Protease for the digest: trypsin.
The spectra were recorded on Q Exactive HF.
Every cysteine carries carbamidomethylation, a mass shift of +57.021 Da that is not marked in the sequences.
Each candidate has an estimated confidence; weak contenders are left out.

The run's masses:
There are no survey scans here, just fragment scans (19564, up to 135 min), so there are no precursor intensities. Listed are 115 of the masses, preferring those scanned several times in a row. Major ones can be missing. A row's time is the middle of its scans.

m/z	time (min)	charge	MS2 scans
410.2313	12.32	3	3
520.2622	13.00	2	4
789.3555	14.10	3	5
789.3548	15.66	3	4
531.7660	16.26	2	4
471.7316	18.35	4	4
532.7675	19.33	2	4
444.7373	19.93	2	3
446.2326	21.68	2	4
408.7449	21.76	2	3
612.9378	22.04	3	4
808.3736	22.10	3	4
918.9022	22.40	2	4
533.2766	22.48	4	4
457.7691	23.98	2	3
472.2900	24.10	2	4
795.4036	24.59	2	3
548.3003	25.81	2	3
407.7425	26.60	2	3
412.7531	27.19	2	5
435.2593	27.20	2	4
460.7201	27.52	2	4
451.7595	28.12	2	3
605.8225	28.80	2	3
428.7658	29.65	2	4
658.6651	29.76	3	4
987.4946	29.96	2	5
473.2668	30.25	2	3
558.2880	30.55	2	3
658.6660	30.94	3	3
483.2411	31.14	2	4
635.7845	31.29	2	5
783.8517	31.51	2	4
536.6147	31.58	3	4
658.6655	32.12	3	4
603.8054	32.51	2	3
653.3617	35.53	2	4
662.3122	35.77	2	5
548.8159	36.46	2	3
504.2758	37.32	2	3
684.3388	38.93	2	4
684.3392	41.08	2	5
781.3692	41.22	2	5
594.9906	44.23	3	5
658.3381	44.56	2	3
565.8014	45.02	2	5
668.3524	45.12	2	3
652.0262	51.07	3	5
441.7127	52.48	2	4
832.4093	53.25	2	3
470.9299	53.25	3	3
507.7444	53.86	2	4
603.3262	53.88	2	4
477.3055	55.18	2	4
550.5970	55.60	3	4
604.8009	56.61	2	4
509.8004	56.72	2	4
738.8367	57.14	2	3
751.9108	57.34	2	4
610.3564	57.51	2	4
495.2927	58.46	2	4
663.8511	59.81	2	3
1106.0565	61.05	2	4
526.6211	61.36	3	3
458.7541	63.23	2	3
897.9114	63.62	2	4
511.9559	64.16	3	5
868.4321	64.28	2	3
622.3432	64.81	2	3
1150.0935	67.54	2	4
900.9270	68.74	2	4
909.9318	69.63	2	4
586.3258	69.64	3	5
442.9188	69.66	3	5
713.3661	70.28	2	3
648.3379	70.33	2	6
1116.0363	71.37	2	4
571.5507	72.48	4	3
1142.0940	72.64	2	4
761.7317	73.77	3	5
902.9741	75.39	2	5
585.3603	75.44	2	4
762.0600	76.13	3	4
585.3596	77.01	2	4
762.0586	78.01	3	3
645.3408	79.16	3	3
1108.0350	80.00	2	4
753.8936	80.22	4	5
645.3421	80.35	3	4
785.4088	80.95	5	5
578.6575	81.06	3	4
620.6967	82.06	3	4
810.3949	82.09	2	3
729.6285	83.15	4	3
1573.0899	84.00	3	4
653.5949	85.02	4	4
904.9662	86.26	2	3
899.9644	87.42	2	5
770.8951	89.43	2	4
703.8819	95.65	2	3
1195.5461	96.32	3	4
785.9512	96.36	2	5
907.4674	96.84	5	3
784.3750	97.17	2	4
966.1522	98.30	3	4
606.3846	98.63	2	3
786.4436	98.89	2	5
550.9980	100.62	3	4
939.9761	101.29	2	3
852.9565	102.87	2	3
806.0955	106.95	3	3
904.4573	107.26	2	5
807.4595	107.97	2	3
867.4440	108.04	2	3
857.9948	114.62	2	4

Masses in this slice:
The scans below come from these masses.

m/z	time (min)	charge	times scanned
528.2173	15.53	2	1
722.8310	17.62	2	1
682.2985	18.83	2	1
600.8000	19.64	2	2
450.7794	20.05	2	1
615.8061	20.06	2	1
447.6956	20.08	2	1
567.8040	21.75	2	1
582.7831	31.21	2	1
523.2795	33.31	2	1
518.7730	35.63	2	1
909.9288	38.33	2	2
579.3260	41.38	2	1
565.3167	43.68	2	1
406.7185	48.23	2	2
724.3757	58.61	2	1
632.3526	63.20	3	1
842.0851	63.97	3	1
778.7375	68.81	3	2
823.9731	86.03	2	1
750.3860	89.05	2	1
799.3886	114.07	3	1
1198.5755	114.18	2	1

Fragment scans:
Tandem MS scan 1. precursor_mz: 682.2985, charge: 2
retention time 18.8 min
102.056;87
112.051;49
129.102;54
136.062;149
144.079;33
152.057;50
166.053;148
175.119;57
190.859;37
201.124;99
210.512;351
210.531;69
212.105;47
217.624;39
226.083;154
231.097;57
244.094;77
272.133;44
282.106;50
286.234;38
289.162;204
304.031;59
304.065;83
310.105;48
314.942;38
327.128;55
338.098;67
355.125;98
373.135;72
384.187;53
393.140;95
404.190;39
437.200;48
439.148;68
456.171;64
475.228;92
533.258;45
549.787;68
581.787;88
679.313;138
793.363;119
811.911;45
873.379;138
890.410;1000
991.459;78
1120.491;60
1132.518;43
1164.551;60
First choice: ENETPNGFADNR
Estimated probability: 99%
Peak labels:
890.41,y8
289.16,y2
226.08,b2-H2O
873.38,y8-NH3
679.31,y6
793.36,y7
355.13,b3-H2O
475.23,y4
102.06,a1
991.46,y9
244.09,b2
373.14,b3
456.17,b4-H2O
1120.49,y10
175.12,y1
231.10,int ET
437.20,y8-NH3++
212.11,int PN
272.13,y2-NH3
404.19,y3

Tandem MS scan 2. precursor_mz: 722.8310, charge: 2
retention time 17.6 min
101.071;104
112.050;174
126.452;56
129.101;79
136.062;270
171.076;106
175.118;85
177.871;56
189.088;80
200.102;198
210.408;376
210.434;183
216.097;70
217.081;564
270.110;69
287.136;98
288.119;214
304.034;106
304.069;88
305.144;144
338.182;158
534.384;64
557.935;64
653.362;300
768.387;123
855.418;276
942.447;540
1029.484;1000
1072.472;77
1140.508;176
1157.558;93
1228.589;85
First choice: TDAQSSSDTTIYR
Estimated probability: 99%
Peak labels:
1029.48,y9
217.08,b2
942.45,y8
653.36,y5
855.42,y7
288.12,b3
200.10,int AQ
1140.51,y10-NH3
338.18,y2
768.39,y6
101.07,imm Q
287.14,int AQS
1228.59,y11
175.12,y1
189.09,a2
216.10,int QS
270.11,b3-H2O

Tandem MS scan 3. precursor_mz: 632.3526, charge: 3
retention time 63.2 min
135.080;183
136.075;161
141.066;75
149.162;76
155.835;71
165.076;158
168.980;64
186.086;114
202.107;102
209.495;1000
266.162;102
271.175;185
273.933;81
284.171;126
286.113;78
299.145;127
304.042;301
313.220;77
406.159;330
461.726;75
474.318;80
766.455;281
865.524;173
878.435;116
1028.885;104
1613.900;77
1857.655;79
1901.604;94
First choice: AGGLLEQTM[Oxidation]LVNGVVLHK
Estimated probability: 60%
Peak labels:
766.46,y7
865.52,y8
284.17,y2
186.09,b3
266.16,y2-H2O

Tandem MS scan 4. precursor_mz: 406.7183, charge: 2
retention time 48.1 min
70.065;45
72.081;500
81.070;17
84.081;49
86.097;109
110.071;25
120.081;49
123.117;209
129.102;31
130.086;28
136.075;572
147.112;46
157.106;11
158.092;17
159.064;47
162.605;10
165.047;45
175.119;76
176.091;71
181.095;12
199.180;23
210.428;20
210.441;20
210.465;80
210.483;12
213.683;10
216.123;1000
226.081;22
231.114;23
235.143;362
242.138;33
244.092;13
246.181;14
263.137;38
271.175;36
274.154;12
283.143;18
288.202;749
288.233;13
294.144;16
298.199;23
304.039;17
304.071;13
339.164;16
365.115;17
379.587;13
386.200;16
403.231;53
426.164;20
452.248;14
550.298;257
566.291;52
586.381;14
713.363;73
First choice: no reliable match

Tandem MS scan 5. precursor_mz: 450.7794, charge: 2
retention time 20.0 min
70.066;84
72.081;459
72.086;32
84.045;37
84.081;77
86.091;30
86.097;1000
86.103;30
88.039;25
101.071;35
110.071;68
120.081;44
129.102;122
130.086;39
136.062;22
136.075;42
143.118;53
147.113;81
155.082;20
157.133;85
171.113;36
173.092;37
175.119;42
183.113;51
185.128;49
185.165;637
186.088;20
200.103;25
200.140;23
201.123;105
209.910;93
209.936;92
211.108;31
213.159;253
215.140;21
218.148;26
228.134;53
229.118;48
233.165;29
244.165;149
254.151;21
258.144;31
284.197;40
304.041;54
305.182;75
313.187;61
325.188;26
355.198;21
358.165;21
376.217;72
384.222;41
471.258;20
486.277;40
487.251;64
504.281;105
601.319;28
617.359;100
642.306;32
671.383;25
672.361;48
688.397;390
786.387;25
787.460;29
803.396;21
First choice: LVAIQASAK
Estimated probability: 99%
Peak labels:
86.10,imm L/I
185.17,a2
72.08,imm V
688.40,y7
213.16,b2
129.10,y1-H2O
504.28,y5
201.12,y2-NH3
617.36,y6
157.13,int AI-CO
147.11,y1
84.08,imm K-NH3
305.18,y3
376.22,y4
487.25,y5-NH3
313.19,int AIQ
143.12,int VA-CO
185.13,int AI
384.22,int AIQA
284.20,b3
130.09,y1-NH3
84.05,imm Q-NH3
171.11,int VA
101.07,imm Q
787.46,y8
218.15,y2
200.10,int QA
200.14,y2-H2O

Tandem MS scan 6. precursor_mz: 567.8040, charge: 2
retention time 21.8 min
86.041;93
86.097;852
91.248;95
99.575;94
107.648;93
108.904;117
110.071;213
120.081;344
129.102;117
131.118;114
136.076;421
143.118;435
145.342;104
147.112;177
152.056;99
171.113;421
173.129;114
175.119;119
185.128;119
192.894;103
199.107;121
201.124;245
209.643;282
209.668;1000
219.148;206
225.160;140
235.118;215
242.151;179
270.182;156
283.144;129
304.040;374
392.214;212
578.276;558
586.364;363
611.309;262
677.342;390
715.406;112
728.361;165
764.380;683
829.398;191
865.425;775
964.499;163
First choice: GLVTSVGESGTK
Estimated probability: 99%
Peak labels:
86.10,imm L/I
865.43,y9
764.38,y8
578.28,y6
143.12,a2
171.11,b2
677.34,y7
201.12,int VT
392.21,y4
147.11,y1
964.50,y10
270.18,b3
129.10,y1-H2O
173.13,int VT-CO

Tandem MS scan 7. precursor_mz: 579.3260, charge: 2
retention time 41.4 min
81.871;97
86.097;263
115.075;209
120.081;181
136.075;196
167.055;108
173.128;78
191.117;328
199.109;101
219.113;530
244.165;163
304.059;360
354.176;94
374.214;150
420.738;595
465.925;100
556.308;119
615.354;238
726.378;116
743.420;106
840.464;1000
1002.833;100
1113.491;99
First choice: AFVPQQLAAGR
Estimated probability: 99%
Peak labels:
840.46,y8
420.74,y8++
219.11,b2
191.12,a2
86.10,imm L/I
615.35,y6
120.08,imm F
374.21,y4
726.38,y7-NH3
743.42,y7
354.18,int PQQ

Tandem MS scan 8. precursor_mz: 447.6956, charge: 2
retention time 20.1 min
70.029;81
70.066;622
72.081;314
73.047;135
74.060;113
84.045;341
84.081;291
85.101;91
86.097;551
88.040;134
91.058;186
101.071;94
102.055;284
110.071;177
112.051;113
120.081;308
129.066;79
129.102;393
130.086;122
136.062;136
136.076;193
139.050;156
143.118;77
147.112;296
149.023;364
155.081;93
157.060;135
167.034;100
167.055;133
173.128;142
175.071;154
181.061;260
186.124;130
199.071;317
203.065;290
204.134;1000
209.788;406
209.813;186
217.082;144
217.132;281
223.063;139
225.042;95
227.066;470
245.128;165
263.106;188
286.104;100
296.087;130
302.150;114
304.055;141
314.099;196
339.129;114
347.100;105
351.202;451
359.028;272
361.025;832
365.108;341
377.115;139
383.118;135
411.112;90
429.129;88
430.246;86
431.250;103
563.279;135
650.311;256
First choice: EDSDPFGK
Estimated probability: 99%
Peak labels:
204.13,y2
70.07,imm P
227.07,b2-H2O
351.20,y3
129.10,y1-H2O
84.05,imm E-H2O
120.08,imm F
147.11,y1
84.08,imm K-NH3
102.06,a1
650.31,y6
314.10,b3-H2O
217.08,a2
563.28,y5
88.04,imm D
186.12,y2-H2O
130.09,y1-NH3
302.15,int PFG
430.25,y4-H2O

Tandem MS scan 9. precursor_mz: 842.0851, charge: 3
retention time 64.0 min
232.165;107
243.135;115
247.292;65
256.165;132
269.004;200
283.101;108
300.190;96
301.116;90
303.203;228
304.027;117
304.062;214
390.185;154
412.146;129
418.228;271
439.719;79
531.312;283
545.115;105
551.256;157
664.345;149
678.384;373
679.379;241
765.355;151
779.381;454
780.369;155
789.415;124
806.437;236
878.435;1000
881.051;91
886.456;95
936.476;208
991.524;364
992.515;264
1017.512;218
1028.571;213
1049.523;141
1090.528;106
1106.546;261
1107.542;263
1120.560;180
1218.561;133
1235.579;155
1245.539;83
First choice: unknown

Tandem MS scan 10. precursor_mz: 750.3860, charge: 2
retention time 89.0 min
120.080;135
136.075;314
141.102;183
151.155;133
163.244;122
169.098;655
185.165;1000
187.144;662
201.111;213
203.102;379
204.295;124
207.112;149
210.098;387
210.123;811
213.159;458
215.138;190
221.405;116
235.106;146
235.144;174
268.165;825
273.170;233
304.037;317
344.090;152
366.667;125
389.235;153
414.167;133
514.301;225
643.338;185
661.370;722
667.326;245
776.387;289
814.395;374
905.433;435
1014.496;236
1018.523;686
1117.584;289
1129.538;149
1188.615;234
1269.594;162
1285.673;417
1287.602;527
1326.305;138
First choice: VLGTDSLFDYLEK
Estimated probability: 99%
Peak labels:
185.17,a2
1287.60,y11
213.16,b2
814.40,y6
136.08,imm Y
667.33,y5
1014.50,y8
1269.59,y11-H2O
389.24,y3
1129.54,y9
120.08,imm F
Another precursor seems to contribute: TLPAVLEDFPEIR (2+), giving b2 215.14, y6 776.39, y7 905.43, y9 1117.58, y10 1188.62, y11 1285.67

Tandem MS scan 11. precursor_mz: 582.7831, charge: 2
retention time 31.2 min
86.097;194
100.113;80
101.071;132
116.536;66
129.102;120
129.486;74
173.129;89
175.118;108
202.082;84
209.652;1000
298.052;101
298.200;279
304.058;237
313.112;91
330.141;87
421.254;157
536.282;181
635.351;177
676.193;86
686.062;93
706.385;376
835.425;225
First choice: SNQEAVDFVR
Estimated probability: 99%
Peak labels:
706.39,y6
835.43,y7
536.28,y4
635.35,y5
421.25,y3
101.07,imm Q
175.12,y1
313.11,b3-NH3
330.14,b3
202.08,b2

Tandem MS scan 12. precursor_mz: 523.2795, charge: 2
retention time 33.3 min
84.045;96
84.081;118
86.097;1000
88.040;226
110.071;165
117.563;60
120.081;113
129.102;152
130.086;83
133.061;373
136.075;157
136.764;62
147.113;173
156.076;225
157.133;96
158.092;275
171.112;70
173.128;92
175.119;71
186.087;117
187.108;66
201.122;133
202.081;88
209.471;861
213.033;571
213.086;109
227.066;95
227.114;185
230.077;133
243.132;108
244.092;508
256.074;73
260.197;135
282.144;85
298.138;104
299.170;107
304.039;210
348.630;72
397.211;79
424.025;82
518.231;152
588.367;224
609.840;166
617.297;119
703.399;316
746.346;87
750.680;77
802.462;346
First choice: DQVDSLQLK
Estimated probability: 99%
Peak labels:
86.10,imm L/I
244.09,b2
802.46,y7
703.40,y6
88.04,a1
588.37,y5
147.11,y1
129.10,y1-H2O
260.20,y2
84.08,imm K-NH3
84.05,imm Q-NH3
227.07,b2-NH3
130.09,y1-NH3

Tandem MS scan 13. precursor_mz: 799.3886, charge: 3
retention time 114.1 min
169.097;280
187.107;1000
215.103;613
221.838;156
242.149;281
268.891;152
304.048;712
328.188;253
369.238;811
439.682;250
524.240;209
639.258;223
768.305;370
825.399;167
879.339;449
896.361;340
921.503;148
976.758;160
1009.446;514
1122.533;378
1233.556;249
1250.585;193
First choice: DVLTDPAYSALQLLQEDDFDK
Estimated probability: 90%
Peak labels:
187.11,a2
215.10,b2
1009.45,y8
879.34,y7-NH3
1122.53,y9
768.31,y6
896.36,y7
242.15,int LQ
169.10,int PA
328.19,b3
439.68,y7-H2O++
1233.56,y10-NH3
639.26,y5
524.24,y4
1250.59,y10

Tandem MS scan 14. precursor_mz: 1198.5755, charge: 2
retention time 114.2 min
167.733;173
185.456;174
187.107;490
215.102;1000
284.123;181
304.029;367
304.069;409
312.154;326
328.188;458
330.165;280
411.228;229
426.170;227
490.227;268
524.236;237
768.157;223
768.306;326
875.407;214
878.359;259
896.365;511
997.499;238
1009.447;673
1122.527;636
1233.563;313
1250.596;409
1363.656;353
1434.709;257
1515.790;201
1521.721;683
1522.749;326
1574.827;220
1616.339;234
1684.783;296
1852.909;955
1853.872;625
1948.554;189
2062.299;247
Same neutral mass as scan 13, at another charge and at about the same time. The peaks in common include that scan's b2, b3, y4, y6, y7, y8, y9 and y10.
First choice: DVLTDPAYSALQLLQEDDFDK
Estimated probability: 99%
Peak labels:
215.10,b2
1852.91,y16
1521.72,y13
1009.45,y8
1122.53,y9
896.37,y7
187.11,a2
328.19,b3
1250.60,y10
1363.66,y11
768.31,y6
312.15,int LTD-H2O
1233.56,y10-NH3
1684.78,y14
330.17,int LTD
490.23,int PAYSA
878.36,y7-H2O
1434.71,y12
524.24,y4
411.23,b4-H2O
875.41,b8
284.12,int DPA

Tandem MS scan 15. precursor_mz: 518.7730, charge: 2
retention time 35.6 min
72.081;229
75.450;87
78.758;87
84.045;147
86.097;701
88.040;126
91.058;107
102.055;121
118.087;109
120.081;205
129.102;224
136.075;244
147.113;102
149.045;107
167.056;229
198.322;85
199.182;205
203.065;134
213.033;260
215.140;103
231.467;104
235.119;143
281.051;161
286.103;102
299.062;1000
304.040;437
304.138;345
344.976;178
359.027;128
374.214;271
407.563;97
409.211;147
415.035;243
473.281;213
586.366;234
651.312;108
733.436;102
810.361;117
First choice: SSEFLVGAAR
Estimated probability: 85%
Peak labels:
86.10,imm L/I
374.21,y4
586.37,y6
72.08,imm V
473.28,y5
120.08,imm F
84.05,imm E-H2O
102.06,imm E
733.44,y7
286.10,b3-H2O

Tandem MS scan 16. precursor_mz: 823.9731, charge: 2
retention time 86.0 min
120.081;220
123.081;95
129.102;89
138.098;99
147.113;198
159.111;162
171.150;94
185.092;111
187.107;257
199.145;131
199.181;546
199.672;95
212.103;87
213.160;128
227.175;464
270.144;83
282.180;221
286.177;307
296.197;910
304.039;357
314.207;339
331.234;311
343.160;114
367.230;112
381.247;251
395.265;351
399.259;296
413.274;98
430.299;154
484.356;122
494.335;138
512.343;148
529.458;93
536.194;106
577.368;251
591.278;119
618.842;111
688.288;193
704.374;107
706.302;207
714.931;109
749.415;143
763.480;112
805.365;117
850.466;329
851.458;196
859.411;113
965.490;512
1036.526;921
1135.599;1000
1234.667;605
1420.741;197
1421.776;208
First choice: LLSVVVADTGDFVALK
Estimated probability: 99%
Peak labels:
1135.60,y11
1036.53,y10
296.20,b3-H2O
1234.67,y12
199.18,a2
965.49,y9
227.18,b2
395.27,b4-H2O
314.21,b3
850.47,y8
331.23,y3
286.18,int SVV
399.26,int LSVV
187.11,int SV
577.37,y5
120.08,imm F
147.11,y1
1420.74,y14
159.11,int SV-CO
430.30,y4
512.34,b5
749.42,y7
494.34,b5-H2O
199.15,int VV
413.27,b4
171.15,int VV-CO
129.10,y1-H2O

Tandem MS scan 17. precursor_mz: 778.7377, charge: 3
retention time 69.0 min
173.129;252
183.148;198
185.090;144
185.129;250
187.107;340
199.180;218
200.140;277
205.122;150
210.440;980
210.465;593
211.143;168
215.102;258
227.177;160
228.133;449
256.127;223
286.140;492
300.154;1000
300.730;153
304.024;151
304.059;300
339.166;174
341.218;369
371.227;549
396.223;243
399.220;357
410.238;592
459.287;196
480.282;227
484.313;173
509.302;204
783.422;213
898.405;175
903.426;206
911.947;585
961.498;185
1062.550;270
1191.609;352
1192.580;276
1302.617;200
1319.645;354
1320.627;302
First choice: LADVLPSATFQETSSAHVFSVK
Estimated probability: 90%
Peak labels:
300.15,b3
911.95,y17++
371.23,a4
286.14,int ADV
399.22,b4
1319.65,y12
1191.61,y11
1062.55,y10
185.13,b2
480.28,y4
256.13,int PSA
903.43,y17-NH3++
1302.62,y12-NH3
961.50,y9

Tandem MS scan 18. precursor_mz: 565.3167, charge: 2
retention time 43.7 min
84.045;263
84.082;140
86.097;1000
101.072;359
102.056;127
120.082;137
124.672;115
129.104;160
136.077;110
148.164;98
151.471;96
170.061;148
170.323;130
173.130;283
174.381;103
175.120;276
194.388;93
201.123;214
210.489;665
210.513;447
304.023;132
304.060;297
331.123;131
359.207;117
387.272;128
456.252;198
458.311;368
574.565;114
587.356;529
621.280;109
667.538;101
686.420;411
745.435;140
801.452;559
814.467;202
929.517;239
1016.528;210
First choice: LSQDVEAVLR
Estimated probability: 99%
Peak labels:
86.10,imm L/I
801.45,y7
587.36,y5
686.42,y6
458.31,y4
101.07,imm Q
173.13,a2
175.12,y1
84.05,imm E-H2O
929.52,y8
201.12,b2
1016.53,y9
456.25,y8-H2O++
387.27,y3
102.06,imm E

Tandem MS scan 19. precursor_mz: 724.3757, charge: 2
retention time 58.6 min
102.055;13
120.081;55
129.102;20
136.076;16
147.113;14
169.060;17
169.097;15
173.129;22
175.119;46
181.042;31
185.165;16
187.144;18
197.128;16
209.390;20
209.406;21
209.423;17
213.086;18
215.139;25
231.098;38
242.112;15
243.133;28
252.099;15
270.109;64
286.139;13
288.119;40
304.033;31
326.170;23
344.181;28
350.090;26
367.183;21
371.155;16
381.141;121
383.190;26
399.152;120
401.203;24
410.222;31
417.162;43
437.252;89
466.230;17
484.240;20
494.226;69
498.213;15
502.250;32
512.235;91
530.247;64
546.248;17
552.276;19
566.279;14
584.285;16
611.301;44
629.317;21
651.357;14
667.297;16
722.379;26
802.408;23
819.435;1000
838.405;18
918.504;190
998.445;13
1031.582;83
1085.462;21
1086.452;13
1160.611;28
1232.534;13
First choice: EGTELVPAVDYVR
Estimated probability: 99%
Peak labels:
819.44,y7
918.50,y8
399.15,b4-H2O
512.24,b5-H2O
437.25,y3
1031.58,y9
530.25,b5
270.11,b3-H2O
175.12,y1
611.30,b6-H2O
417.16,b4
288.12,b3
231.10,int TE
502.25,a5
410.22,y7++
243.13,int EL
344.18,int TEL
383.19,int PAVD
722.38,y6
215.14,int EL-CO
401.20,int GTEL
326.17,int TEL-H2O
802.41,y7-NH3
629.32,b6
552.28,y4
213.09,int TE-H2O
169.06,b2-H2O
136.08,imm Y
197.13,int VP
169.10,int PA
651.36,y5
102.06,a1
286.14,int AVD

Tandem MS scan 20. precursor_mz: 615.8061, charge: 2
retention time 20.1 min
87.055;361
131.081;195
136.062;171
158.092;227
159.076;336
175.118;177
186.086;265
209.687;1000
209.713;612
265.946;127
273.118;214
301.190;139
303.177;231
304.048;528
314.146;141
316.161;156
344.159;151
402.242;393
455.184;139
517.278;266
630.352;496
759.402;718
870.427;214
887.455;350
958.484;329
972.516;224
First choice: SANAQELDQVR
Estimated probability: 99%
Peak labels:
759.40,y6
630.35,y5
402.24,y3
87.06,imm N
887.46,y7
159.08,b2
958.48,y8
517.28,y4
186.09,int AN
158.09,y1-NH3
273.12,b3
870.43,y7-NH3
131.08,a2
175.12,y1
316.16,a4
344.16,b4
314.15,int NAQ
455.18,b5-NH3

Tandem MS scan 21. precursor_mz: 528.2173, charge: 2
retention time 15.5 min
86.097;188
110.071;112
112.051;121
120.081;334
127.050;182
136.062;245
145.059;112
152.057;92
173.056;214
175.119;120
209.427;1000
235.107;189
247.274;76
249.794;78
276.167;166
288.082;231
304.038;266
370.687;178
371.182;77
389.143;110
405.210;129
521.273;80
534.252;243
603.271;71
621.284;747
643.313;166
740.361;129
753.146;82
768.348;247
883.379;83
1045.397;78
First choice: GDDFSEETR
Estimated probability: 99%
Peak labels:
621.28,y5
120.08,imm F
768.35,y6
534.25,y4
288.08,b3
173.06,b2
235.11,int FS
276.17,y2
405.21,y3
175.12,y1
145.06,a2
883.38,y7
603.27,y5-H2O

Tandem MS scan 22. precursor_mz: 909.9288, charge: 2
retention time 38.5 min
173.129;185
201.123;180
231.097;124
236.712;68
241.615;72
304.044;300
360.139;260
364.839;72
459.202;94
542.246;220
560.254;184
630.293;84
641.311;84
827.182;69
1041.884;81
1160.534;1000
First choice: TVTEEVPIEDEEAETK
Estimated probability: 60%
Peak labels:
1160.53,y10
360.14,int TEE
542.25,b5-H2O
173.13,a2
560.25,b5
201.12,b2
231.10,int TE
641.31,b6-H2O
630.29,y11++

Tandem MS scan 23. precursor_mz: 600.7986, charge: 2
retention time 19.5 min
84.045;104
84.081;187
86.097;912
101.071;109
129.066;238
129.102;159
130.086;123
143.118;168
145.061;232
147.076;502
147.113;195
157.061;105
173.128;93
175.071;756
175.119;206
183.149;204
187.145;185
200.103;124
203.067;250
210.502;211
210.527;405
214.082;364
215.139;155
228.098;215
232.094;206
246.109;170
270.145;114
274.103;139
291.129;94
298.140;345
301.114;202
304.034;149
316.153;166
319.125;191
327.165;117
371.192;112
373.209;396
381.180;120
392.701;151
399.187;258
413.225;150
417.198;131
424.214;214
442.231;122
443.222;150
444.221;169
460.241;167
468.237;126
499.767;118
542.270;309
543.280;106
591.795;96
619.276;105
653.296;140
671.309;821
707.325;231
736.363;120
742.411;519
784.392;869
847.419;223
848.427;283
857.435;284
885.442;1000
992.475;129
First choice: DSLTLEETHR
Estimated probability: 99%
Peak labels:
885.44,y7
86.10,imm L/I
784.39,y6
671.31,y5
175.07,a2
298.14,b3-H2O
542.27,y4
399.19,b4-H2O
203.07,b2
175.12,y1
187.15,int LT-CO
316.15,b3
215.14,int LT
392.70,y6++
413.23,y3
443.22,y7++
653.30,y5-H2O
417.20,b4
499.77,y8++
543.28,y9++
84.05,imm E-H2O
591.80,precursor-H2O++

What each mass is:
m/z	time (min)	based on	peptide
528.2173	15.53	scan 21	GDDFSEETR
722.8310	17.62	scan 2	TDAQSSSDTTIYR
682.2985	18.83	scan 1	ENETPNGFADNR
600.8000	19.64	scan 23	DSLTLEETHR
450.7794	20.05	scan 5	LVAIQASAK
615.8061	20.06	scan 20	SANAQELDQVR
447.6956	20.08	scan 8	EDSDPFGK
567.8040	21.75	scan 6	GLVTSVGESGTK
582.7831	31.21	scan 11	SNQEAVDFVR
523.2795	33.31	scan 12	DQVDSLQLK
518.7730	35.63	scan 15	SSEFLVGAAR
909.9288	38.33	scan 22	TVTEEVPIEDEEAETK (uncertain)
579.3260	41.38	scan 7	AFVPQQLAAGR
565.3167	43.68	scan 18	LSQDVEAVLR
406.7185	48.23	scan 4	unknown
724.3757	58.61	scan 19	EGTELVPAVDYVR
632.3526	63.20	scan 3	AGGLLEQTM[Oxidation]LVNGVVLHK (uncertain)
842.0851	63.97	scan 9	unknown
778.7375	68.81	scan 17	LADVLPSATFQETSSAHVFSVK
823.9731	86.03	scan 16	LLSVVVADTGDFVALK
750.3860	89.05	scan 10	VLGTDSLFDYLEK
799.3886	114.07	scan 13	DVLTDPAYSALQLLQEDDFDK
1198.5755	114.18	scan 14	DVLTDPAYSALQLLQEDDFDK